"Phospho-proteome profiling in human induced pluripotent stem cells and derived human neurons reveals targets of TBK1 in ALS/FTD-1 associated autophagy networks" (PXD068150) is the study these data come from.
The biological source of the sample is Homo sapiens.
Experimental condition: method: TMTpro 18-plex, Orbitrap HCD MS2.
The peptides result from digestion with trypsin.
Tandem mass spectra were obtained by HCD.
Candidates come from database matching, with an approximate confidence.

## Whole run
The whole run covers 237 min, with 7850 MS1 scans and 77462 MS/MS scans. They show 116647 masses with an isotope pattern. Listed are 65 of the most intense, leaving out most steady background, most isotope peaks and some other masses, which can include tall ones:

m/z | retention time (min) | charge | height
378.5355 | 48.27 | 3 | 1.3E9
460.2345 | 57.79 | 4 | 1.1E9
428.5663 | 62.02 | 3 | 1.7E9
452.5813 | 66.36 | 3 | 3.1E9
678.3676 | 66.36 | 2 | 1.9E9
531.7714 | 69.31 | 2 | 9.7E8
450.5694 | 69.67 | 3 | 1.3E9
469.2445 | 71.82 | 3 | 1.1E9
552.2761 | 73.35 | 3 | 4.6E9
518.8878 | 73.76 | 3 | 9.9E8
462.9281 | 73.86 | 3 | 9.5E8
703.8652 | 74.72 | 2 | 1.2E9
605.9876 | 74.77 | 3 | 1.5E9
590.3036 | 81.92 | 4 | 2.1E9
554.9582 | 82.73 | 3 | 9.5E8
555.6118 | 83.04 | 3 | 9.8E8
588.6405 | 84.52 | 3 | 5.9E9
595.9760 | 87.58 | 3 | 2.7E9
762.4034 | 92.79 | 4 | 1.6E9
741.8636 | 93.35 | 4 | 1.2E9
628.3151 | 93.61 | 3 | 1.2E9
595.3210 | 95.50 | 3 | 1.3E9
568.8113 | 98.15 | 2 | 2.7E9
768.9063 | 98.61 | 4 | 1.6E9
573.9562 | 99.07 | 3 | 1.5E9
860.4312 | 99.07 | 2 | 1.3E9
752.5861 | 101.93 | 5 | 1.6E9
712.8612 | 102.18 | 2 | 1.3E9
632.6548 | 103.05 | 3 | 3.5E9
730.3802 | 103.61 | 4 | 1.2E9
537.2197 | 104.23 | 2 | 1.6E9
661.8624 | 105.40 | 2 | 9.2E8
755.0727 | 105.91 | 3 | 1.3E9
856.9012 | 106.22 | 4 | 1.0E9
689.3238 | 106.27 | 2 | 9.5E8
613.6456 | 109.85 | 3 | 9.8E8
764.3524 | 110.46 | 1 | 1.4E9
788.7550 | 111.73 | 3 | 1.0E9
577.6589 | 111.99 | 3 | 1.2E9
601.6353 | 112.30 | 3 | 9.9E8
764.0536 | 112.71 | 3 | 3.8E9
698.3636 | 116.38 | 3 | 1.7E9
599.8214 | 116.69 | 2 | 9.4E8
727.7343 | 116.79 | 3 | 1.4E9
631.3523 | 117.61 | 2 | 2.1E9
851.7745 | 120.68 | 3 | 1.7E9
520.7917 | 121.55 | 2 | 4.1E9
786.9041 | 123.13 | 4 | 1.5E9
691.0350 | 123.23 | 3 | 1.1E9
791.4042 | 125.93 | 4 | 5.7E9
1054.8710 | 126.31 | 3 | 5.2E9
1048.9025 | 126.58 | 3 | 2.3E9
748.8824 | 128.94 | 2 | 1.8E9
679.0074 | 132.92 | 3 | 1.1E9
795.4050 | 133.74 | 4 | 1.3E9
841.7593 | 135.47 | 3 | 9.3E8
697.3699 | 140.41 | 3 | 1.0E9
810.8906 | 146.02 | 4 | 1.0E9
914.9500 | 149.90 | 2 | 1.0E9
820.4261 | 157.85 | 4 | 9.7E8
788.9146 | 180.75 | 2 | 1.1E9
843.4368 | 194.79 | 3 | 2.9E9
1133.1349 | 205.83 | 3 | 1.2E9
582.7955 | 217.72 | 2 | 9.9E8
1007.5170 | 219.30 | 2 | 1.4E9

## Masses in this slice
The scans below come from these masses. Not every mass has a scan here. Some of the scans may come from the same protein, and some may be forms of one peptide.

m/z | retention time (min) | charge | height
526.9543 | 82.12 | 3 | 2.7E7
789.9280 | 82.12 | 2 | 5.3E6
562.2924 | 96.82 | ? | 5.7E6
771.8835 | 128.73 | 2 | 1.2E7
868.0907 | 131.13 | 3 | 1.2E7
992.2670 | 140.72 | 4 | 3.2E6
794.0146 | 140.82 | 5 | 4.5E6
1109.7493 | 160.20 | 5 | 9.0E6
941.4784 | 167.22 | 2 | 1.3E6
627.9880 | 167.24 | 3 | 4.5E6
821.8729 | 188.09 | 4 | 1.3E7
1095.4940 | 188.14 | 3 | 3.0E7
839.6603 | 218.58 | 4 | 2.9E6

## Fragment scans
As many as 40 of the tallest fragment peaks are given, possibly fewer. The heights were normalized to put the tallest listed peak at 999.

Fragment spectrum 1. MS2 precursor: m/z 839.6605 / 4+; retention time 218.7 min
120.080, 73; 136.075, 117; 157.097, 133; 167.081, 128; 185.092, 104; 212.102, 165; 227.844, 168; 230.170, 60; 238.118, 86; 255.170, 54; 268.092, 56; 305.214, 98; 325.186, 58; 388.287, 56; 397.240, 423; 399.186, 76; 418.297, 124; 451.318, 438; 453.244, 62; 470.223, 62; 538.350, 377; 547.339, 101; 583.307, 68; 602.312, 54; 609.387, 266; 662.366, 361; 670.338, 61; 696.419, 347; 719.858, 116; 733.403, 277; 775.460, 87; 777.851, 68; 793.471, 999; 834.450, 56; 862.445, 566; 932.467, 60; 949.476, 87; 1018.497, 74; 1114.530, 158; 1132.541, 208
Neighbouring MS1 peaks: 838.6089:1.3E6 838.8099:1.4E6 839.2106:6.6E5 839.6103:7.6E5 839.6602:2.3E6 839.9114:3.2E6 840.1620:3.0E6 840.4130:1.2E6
Peak assignments: 451.318 y1 +K[TMTpro], 538.350 y2 +S, 609.387 y3 +A, 696.419 y4 +S, 793.471 y5 +P, 397.240 y5²⁺, 418.297 b1 +[TMTpro]-L, 547.339 b2 +E, 662.366 b3 +D, 733.403 b4 +A, 862.445 b5 +E, 949.476 b6 +S, 775.460 y5-H2O, 1018.497 b7-H3PO4, 1132.541 b8-H3PO4, 834.450 a5, 157.097 internal-PS-CO, 167.081 internal-PS-H2O, 185.092 internal-PS, 212.102 internal-NP, 325.186 internal-PNL, 453.244 internal-PNLQ, 305.214 whole tag
Interpretation: [TMTpro]-LEDAESS[Phospho]NPNLQS[Phospho]LLSTDALPSASK[TMTpro] [40%] or [TMTpro]-LEDAESS[Phospho]NPNLQSLLS[Phospho]TDALPSASK[TMTpro] [35%] or [TMTpro]-LEDAESS[Phospho]NPNLQSLLST[Phospho]DALPSASK[TMTpro] [15%]
Too few site-determining ions to place the modification firmly.
Protein: Histone chaperone ASF1A (ASF1A, Q9Y294)

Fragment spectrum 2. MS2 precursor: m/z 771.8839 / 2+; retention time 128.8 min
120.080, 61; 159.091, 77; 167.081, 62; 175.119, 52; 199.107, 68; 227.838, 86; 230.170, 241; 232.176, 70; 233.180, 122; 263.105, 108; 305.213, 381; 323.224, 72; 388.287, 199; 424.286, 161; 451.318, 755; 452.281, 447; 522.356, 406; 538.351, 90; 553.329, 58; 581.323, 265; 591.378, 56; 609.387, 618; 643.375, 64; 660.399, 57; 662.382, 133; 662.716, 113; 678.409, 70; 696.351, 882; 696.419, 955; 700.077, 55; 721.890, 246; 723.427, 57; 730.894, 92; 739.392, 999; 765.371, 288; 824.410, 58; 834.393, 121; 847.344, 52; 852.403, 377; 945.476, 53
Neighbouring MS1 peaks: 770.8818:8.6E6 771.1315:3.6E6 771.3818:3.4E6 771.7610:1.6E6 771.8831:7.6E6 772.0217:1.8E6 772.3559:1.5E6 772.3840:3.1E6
Peak assignments: 451.318 y1 +K[TMTpro], 522.356 y2 +A, 609.387 y3 +S, 696.419 y4 +S, 452.281 b1 +[TMTpro]-F, 581.323 b2 +E, 696.351 b3 +D, 847.344 b4 +C[Trioxidation], 591.378 y3-H2O, 678.409 y4-H2O, 424.286 a1, 553.329 a2, 120.080 imm. F, 305.213 whole tag
Interpretation: [TMTpro]-FEDC[Trioxidation]SSAK[TMTpro] [90%]
Protein: ATP-dependent RNA helicase DHX15 (DHX15, O43143)

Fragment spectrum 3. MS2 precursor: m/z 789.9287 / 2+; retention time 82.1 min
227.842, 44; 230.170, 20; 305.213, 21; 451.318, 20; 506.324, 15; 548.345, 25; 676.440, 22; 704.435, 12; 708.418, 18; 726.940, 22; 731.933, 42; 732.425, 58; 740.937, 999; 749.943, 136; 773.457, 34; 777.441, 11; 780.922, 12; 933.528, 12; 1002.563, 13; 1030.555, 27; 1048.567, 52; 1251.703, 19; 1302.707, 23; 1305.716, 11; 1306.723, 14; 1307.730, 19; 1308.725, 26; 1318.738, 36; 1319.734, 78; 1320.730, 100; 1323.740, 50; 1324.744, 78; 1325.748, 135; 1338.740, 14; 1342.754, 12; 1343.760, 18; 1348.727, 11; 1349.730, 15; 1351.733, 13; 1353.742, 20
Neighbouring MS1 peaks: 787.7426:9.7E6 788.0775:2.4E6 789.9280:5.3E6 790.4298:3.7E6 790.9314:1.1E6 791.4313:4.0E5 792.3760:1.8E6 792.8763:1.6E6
Peak assignments: 451.318 y1 +K[TMTpro], 708.418 y3 +QE, 548.345 b2 +[TMTpro]-SR, 704.435 b4 +GV, 777.441 y4-H3PO4, 933.528 y6-H3PO4, 773.457 b5-H3PO4, 1030.555 b7-H3PO4, 676.440 a4, 740.937 parent-H3PO4²⁺, 780.922 parent-H2O²⁺, 305.213 whole tag
Interpretation: [TMTpro]-SRGVS[Phospho]QEK[TMTpro] [99%]
Protein: Splicing factor, suppressor of white-apricot homolog (SFSWAP, Q12872)

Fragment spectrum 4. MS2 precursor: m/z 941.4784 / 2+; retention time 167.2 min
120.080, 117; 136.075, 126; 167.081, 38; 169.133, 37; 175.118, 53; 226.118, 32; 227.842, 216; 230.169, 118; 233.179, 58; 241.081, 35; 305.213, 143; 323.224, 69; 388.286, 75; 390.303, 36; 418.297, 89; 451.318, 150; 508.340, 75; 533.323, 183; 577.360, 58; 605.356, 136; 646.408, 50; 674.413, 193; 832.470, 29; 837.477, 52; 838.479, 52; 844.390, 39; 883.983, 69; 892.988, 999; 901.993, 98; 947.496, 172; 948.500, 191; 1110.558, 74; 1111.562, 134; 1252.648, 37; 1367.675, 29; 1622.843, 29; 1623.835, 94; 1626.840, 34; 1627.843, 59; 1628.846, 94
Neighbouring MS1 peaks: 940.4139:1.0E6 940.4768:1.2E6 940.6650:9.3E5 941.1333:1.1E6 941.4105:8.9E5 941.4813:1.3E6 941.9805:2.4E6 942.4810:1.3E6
Peak assignments: 451.318 y1 +K[TMTpro], 508.340 y2 +G, 418.297 b1 +[TMTpro]-L, 533.323 b2 +D, 646.408 b3 +L, 832.470 b5 +GE, 947.496 b6 +D, 1110.558 b7 +Y, 577.360 y3-H3PO4, 674.413 y4-H3PO4, 837.477 y5-H3PO4, 390.303 a1, 136.075 imm. Y, 305.213 whole tag, 838.479 y5-H3PO4+i, 948.500 b6+i
Interpretation: [TMTpro]-LDLGEDYPS[Phospho]GK[TMTpro] [99%]
Protein: ATP-dependent RNA helicase DHX15 (DHX15, O43143)

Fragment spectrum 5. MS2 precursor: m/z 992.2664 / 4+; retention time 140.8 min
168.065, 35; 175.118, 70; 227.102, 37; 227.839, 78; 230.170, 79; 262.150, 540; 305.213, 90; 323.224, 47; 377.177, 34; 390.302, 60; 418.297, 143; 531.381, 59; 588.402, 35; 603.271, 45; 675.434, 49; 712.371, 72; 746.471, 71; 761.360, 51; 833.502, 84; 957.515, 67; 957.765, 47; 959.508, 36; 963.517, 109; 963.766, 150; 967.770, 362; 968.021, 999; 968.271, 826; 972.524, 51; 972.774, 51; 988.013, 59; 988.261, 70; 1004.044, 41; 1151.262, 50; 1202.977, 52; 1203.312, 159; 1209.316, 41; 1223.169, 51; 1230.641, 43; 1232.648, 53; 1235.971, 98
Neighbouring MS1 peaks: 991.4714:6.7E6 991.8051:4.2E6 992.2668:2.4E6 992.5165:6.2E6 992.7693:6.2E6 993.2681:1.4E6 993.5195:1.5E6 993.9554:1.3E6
Peak assignments: 175.118 y1 +R, 262.150 y2 +S, 377.177 y3 +D, 603.271 y5 +PE, 761.360 y12²⁺, 418.297 b1 +[TMTpro]-I, 531.381 b2 +L, 588.402 b3 +G, 675.434 b4 +S, 746.471 b5 +A, 833.502 b6 +S, 1004.044 b13²⁺, 1223.169 b17²⁺, 712.371 y12-H3PO4²⁺, 390.302 a1, 967.770 parent-H3PO4⁴⁺, 988.013 parent-NH3⁴⁺, 305.213 whole tag, 968.021 parent-H3PO4⁴⁺+i, 968.271 parent-H3PO4⁴⁺+2i, 988.261 parent-NH3⁴⁺+i
Interpretation: [TMTpro]-ILGSASPEEEQEK[TMTpro]PILDRPTRIS[Phospho]QPEDSR [60%] or [TMTpro]-ILGSASPEEEQEK[TMTpro]PILDRPT[Phospho]RISQPEDSR [30%]
Too few site-determining ions to place the modification firmly.
Protein: SUZ RNA-binding domain-containing (SZRD1, Q7Z422)

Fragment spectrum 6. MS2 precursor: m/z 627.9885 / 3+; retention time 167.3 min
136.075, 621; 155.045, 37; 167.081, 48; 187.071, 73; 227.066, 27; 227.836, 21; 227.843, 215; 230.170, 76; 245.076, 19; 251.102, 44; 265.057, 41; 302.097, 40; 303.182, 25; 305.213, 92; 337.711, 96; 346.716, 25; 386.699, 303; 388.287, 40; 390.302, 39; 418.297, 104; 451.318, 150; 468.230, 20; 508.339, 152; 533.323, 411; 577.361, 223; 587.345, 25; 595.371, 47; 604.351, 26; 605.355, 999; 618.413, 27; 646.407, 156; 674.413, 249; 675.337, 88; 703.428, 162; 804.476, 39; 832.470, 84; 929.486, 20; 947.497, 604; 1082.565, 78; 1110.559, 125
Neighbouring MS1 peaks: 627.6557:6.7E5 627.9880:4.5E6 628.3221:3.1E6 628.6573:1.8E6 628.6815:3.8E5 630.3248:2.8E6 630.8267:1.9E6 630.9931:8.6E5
The same neutral mass as scan 4, at another charge and at about the same time. The peaks in common include scan 4's b1, b2, b3, b5, b6, b7, y1 and y2.
Peak assignments: 451.318 y1 +K[TMTpro], 508.339 y2 +G, 675.337 y3 +S[Phospho], 386.699 y4²⁺ +P, 468.230 y5²⁺ +Y, 418.297 b1 +[TMTpro]-L, 533.323 b2 +D, 646.407 b3 +L, 703.428 b4 +G, 832.470 b5 +E, 947.497 b6 +D, 1110.559 b7 +Y, 577.361 y3-H3PO4, 674.413 y4-H3PO4, 337.711 y4-H3PO4²⁺, 929.486 b6-H2O, 390.302 a1, 618.413 a3, 804.476 a5, 1082.565 a7, 187.071 internal-GE, 227.066 internal-ED-H2O, 245.076 internal-ED, 265.057 internal-PS[Phospho], 302.097 internal-GED, 136.075 imm. Y, 305.213 whole tag
Interpretation: [TMTpro]-LDLGEDYPS[Phospho]GK[TMTpro] [99%]
Protein: ATP-dependent RNA helicase DHX15 (DHX15, O43143)

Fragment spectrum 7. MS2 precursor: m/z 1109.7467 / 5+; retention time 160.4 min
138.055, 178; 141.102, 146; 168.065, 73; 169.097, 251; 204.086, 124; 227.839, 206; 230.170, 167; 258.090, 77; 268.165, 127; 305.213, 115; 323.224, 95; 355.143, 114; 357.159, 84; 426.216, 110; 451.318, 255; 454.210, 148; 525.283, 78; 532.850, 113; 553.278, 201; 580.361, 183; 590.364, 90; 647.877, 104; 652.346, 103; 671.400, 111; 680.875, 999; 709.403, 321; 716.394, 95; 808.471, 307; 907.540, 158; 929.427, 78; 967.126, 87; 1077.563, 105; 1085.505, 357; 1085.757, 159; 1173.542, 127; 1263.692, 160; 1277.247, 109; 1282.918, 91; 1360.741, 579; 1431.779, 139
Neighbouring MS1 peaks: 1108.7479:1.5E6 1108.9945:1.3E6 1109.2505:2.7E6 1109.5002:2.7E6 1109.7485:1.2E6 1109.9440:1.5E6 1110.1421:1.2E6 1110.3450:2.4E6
Peak assignments: 451.318 y1 +K[TMTpro], 580.361 y2 +E, 709.403 y3 +E, 808.471 y4 +V, 907.540 y5 +V, 1263.692 y8 +PC[Carbamidomethyl]V, 1360.741 y9 +P, 680.875 y9²⁺, 1431.779 y10 +A, 716.394 y10²⁺, 532.850 b4²⁺, 590.364 b5²⁺ +D, 647.877 b6²⁺ +D, 1282.918 b27³⁺, 141.102 internal-PA-CO, 169.097 internal-PA, 258.090 internal-PC[Carbamidomethyl], 268.165 internal-PAV, 355.143 internal-PPC[Carbamidomethyl], 357.159 internal-PC[Carbamidomethyl]V, 454.210 internal-PPC[Carbamidomethyl]V, 553.278 internal-PPC[Carbamidomethyl]VV, 652.346 internal-PPC[Carbamidomethyl]VVV, 305.213 whole tag
Interpretation: [TMTpro]-VK[TMTpro]LDDDSDDDEESK[TMTpro]EGQESSSS[Phospho]AANTNPAVAPPC[Carbamidomethyl]VVVEEK[TMTpro] [15%] or [TMTpro]-VK[TMTpro]LDDDSDDDEESK[TMTpro]EGQESSS[Phospho]SAANTNPAVAPPC[Carbamidomethyl]VVVEEK[TMTpro] [15%] or [TMTpro]-VK[TMTpro]LDDDSDDDEESK[TMTpro]EGQES[Phospho]SSSAANTNPAVAPPC[Carbamidomethyl]VVVEEK[TMTpro] [15%] or [TMTpro]-VK[TMTpro]LDDDSDDDEESK[TMTpro]EGQESS[Phospho]SSAANTNPAVAPPC[Carbamidomethyl]VVVEEK[TMTpro] [15%]
Too few site-determining ions to place the modification firmly.
Protein: Splicing factor, suppressor of white-apricot homolog (SFSWAP, Q12872), if the peptide is right

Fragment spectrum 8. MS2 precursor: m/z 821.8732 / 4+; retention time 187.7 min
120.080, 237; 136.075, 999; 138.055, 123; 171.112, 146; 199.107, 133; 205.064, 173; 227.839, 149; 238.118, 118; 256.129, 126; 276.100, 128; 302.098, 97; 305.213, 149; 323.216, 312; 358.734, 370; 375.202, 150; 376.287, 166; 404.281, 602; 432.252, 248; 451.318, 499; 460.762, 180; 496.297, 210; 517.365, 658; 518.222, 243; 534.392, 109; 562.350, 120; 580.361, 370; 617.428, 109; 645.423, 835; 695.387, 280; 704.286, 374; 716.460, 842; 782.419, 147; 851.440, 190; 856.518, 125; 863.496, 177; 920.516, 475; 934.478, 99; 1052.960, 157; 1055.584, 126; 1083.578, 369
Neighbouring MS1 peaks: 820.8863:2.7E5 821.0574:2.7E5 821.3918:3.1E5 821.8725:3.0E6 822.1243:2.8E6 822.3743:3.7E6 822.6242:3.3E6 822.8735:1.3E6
Peak assignments: 451.318 y1 +K[TMTpro], 580.361 y2 +E, 695.387 y3 +D, 782.419 y4 +S, 404.281 b1 +[TMTpro]-V, 517.365 b2 +L, 645.423 b3 +Q, 716.460 b4 +A, 863.496 b5 +M[Oxidation], 920.516 b6 +G, 1083.578 b7 +Y, 562.350 y2-H2O, 851.440 y5-H3PO4, 856.518 b6-CH4SO, 376.287 a1, 617.428 a3, 1055.584 a7, 171.112 internal-PT-CO, 199.107 internal-PT, 205.064 internal-M[Oxidation]G, 238.118 internal-PTG-H2O, 256.129 internal-PTG, 276.100 internal-AM[Oxidation]G, 302.098 internal-DAD, 518.222 internal-PTGFD, 120.080 imm. F, 136.075 imm. Y, 305.213 whole tag
Interpretation: [TMTpro]-VLQAM[Oxidation]GYPTGFDADIEC[Carbamidomethyl]M[Oxidation]S[Phospho]SDEK[TMTpro] [90%]
Protein: Spermatid perinuclear RNA-binding protein (STRBP, Q96SI9)

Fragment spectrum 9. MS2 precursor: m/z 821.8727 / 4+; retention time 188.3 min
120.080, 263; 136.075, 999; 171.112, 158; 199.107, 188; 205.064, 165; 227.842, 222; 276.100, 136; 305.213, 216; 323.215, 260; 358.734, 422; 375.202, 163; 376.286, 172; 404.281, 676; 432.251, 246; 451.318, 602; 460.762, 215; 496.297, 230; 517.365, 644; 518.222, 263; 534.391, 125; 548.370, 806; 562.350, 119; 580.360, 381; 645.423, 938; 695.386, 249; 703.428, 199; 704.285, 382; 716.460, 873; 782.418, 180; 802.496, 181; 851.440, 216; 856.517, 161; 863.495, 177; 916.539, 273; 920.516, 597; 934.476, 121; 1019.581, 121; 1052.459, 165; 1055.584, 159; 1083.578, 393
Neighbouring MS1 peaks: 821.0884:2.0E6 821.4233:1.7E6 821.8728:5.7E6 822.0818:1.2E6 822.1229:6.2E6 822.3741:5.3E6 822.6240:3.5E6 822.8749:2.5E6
Same precursor as scan 8. The peaks in common include scan 8's b4, b5, b6, b7, y1, y2, y3 and y4.
Peak assignments: 451.318 y1 +K[TMTpro], 580.360 y2 +E, 695.386 y3 +D, 782.418 y4 +S, 404.281 b1 +[TMTpro]-V, 517.365 b2 +L, 645.423 b3 +Q, 716.460 b4 +A, 863.495 b5 +M[Oxidation], 920.516 b6 +G, 1083.578 b7 +Y, 562.350 y2-H2O, 851.440 y5-H3PO4, 1052.459 y16-H3PO4²⁺, 856.517 b6-CH4SO, 1019.581 b7-CH4SO, 376.286 a1, 1055.584 a7, 171.112 internal-PT-CO, 199.107 internal-PT, 205.064 internal-M[Oxidation]G, 276.100 internal-AM[Oxidation]G, 518.222 internal-PTGFD, 120.080 imm. F, 136.075 imm. Y, 305.213 whole tag
Interpretation: [TMTpro]-VLQAM[Oxidation]GYPTGFDADIEC[Carbamidomethyl]M[Oxidation]S[Phospho]SDEK[TMTpro] [90%]
Protein: Spermatid perinuclear RNA-binding protein (STRBP, Q96SI9)

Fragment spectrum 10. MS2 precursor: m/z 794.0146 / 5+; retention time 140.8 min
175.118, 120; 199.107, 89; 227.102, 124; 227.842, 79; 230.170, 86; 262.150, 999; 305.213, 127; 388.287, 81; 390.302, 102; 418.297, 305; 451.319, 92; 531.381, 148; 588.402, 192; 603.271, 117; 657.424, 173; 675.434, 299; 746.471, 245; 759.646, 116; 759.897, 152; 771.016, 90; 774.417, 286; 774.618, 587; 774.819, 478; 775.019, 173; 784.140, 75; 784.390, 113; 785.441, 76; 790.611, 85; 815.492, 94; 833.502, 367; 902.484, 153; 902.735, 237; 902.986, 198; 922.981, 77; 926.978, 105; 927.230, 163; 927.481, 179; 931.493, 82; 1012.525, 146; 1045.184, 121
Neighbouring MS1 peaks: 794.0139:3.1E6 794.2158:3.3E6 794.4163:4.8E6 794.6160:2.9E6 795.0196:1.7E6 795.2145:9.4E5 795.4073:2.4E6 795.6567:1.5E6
Peak assignments: 175.118 y1 +R, 262.150 y2 +S, 603.271 y5 +PED, 1045.184 y23³⁺, 418.297 b1 +[TMTpro]-I, 531.381 b2 +L, 588.402 b3 +G, 675.434 b4 +S, 746.471 b5 +A, 833.502 b6 +S, 931.493 y16-H3PO4²⁺, 657.424 b4-H2O, 815.492 b6-H2O, 390.302 a1, 774.417 parent-H3PO4⁵⁺, 790.611 parent-NH3⁵⁺, 199.107 internal-PT, 227.102 internal-PE, 305.213 whole tag, 774.618 parent-H3PO4⁵⁺+i, 774.819 parent-H3PO4⁵⁺+2i, 775.019 parent-H3PO4⁵⁺+3i
Interpretation: [TMTpro]-ILGSASPEEEQEK[TMTpro]PILDRPTRIS[Phospho]QPEDSR [55%] or [TMTpro]-ILGSASPEEEQEK[TMTpro]PILDRPT[Phospho]RISQPEDSR [30%]
Too few site-determining ions to place the modification firmly.
Protein: SUZ RNA-binding domain-containing (SZRD1, Q7Z422)

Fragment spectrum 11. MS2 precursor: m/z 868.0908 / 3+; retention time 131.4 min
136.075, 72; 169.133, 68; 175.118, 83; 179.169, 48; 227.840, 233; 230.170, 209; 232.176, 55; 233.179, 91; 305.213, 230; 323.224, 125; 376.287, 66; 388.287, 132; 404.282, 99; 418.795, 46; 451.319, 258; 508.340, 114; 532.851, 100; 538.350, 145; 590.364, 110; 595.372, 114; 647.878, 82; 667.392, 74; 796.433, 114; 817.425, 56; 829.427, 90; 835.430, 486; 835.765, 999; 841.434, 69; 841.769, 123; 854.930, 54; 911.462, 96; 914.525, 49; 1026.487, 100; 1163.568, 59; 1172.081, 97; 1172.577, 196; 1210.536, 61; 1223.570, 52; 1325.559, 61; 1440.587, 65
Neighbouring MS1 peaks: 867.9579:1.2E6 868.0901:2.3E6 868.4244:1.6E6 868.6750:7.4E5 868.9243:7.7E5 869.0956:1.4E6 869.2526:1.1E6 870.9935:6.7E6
Peak assignments: 451.319 y1 +K[TMTpro], 538.350 y2 +S, 667.392 y3 +E, 796.433 y4 +E, 911.462 y5 +D, 1026.487 y6 +D, 404.282 b1 +[TMTpro]-V, 418.795 b2²⁺ +K[TMTpro], 532.851 b4²⁺ +LD, 590.364 b5²⁺ +D, 647.878 b6²⁺ +D, 1210.536 y8-H3PO4, 1325.559 y9-H3PO4, 1440.587 y10-H3PO4, 854.930 b10-H3PO4²⁺, 376.287 a1, 835.430 parent-H3PO4³⁺, 305.213 whole tag, 835.765 parent-H3PO4³⁺+i
Interpretation: [TMTpro]-VK[TMTpro]LDDDS[Phospho]DDDEESK[TMTpro] [99%]
Protein: Splicing factor, suppressor of white-apricot homolog (SFSWAP, Q12872)

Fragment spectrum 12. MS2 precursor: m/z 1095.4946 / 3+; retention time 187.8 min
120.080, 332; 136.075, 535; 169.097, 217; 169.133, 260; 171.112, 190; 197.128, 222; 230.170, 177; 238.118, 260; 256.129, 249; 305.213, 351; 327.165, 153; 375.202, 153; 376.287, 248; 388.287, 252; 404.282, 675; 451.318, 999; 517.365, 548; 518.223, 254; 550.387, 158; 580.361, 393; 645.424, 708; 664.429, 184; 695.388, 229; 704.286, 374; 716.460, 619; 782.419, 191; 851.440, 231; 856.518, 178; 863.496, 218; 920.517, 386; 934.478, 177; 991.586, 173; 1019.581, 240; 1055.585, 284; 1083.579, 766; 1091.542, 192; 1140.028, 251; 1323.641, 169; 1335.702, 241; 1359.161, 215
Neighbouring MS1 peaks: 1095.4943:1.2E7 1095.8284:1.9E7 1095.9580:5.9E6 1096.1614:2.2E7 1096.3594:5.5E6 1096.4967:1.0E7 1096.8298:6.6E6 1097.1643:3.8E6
The same neutral mass as scan 9, at another charge. Shared peaks include scan 9's b4, b5, b6, b7, y1, y2, y3 and y4.
Peak assignments: 451.318 y1 +K[TMTpro], 580.361 y2 +E, 695.388 y3 +D, 782.419 y4 +S, 404.282 b1 +[TMTpro]-V, 517.365 b2 +L, 645.424 b3 +Q, 716.460 b4 +A, 863.496 b5 +M[Oxidation], 920.517 b6 +G, 1083.579 b7 +Y, 851.440 y5-H3PO4, 856.518 b6-CH4SO, 1019.581 b7-CH4SO, 376.287 a1, 1055.585 a7, 238.118 internal-PTG-H2O, 256.129 internal-PTG, 518.223 internal-PTGFD, 120.080 imm. F, 136.075 imm. Y, 305.213 whole tag
Interpretation: [TMTpro]-VLQAM[Oxidation]GYPTGFDADIEC[Carbamidomethyl]M[Oxidation]S[Phospho]SDEK[TMTpro] [90%]
Protein: Spermatid perinuclear RNA-binding protein (STRBP, Q96SI9)

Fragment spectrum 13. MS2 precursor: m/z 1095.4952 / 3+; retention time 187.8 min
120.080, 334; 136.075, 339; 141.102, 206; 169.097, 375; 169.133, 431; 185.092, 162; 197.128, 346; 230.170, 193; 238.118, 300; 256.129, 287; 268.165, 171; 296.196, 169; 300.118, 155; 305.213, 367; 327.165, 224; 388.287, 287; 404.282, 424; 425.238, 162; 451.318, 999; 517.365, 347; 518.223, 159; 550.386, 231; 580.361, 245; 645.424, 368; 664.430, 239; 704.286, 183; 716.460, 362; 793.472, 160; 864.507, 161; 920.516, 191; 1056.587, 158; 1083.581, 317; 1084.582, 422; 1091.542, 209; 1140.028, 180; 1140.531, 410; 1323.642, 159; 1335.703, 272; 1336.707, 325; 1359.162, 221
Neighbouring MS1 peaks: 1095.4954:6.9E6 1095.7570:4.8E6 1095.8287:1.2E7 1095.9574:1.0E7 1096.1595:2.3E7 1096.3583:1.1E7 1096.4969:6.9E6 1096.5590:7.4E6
Same neutral mass as scan 8, in a different charge state and at about the same time. A modification may sit on another residue here, which would move the fragments between the two sites. The peaks in common include that scan's b1, b2, b3, b4, b6, b7, y1 and y2.
Peak assignments: 451.318 y1 +K[TMTpro], 580.361 y2 +E, 404.282 b1 +[TMTpro]-V, 517.365 b2 +L, 645.424 b3 +Q, 716.460 b4 +A, 920.516 b6 +M[Oxidation]G, 1083.581 b7 +Y, 238.118 internal-PTG-H2O, 256.129 internal-PTG, 518.223 internal-PTGFD, 120.080 imm. F, 136.075 imm. Y, 305.213 whole tag, 1084.582 b7+i
Interpretation: [TMTpro]-VLQAM[Oxidation]GYPTGFDADIEC[Carbamidomethyl]M[Oxidation]SS[Phospho]DEK[TMTpro] [55%] or [TMTpro]-VLQAM[Oxidation]GYPTGFDADIEC[Carbamidomethyl]M[Oxidation]S[Phospho]SDEK[TMTpro] [35%]
Too few site-determining ions to place the modification firmly.
Protein: Spermatid perinuclear RNA-binding protein (STRBP, Q96SI9)

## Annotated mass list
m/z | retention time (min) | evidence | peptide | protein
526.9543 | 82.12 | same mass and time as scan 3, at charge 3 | [TMTpro]-SRGVS[Phospho]QEK[TMTpro] | SFSWAP
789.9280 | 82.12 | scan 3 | [TMTpro]-SRGVS[Phospho]QEK[TMTpro] | SFSWAP
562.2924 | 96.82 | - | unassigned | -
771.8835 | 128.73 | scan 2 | [TMTpro]-FEDC[Trioxidation]SSAK[TMTpro] | DHX15
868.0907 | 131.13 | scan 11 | [TMTpro]-VK[TMTpro]LDDDS[Phospho]DDDEESK[TMTpro] | SFSWAP
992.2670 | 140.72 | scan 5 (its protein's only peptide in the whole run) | [TMTpro]-ILGSASPEEEQEK[TMTpro]PILDRPTRIS[Phospho]QPEDSR (site uncertain) | SZRD1 (rests on one peptide)
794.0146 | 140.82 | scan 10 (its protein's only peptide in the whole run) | [TMTpro]-ILGSASPEEEQEK[TMTpro]PILDRPTRIS[Phospho]QPEDSR (site uncertain) | SZRD1 (rests on one peptide)
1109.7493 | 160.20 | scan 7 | [TMTpro]-VK[TMTpro]LDDDSDDDEESK[TMTpro]EGQESSSS[Phospho]AANTNPAVAPPC[Carbamidomethyl]VVVEEK[TMTpro] (only a guess) | SFSWAP, if the peptide is right
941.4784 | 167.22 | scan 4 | [TMTpro]-LDLGEDYPS[Phospho]GK[TMTpro] | DHX15
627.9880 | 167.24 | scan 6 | [TMTpro]-LDLGEDYPS[Phospho]GK[TMTpro] | DHX15
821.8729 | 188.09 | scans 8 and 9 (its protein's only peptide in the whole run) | [TMTpro]-VLQAM[Oxidation]GYPTGFDADIEC[Carbamidomethyl]M[Oxidation]S[Phospho]SDEK[TMTpro] | STRBP (rests on one peptide)
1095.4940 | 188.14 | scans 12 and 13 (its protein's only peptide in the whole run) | [TMTpro]-VLQAM[Oxidation]GYPTGFDADIEC[Carbamidomethyl]M[Oxidation]S[Phospho]SDEK[TMTpro] | STRBP (rests on one peptide)
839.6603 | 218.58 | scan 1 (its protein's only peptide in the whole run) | [TMTpro]-LEDAESS[Phospho]NPNLQS[Phospho]LLSTDALPSASK[TMTpro] (site uncertain) | ASF1A (rests on one peptide)

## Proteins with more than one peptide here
- Scans 2, 4 and 6: 2 peptides of ATP-dependent RNA helicase DHX15 (DHX15, O43143). These scans cover residues 7-17 and 223-230 of its 795 residues.
- Scans 3 and 11: 2 peptides of Splicing factor, suppressor of white-apricot homolog (SFSWAP, Q12872). These scans cover residues 598-611 and 905-912 of its 951 residues. Scan 7 may belong here too.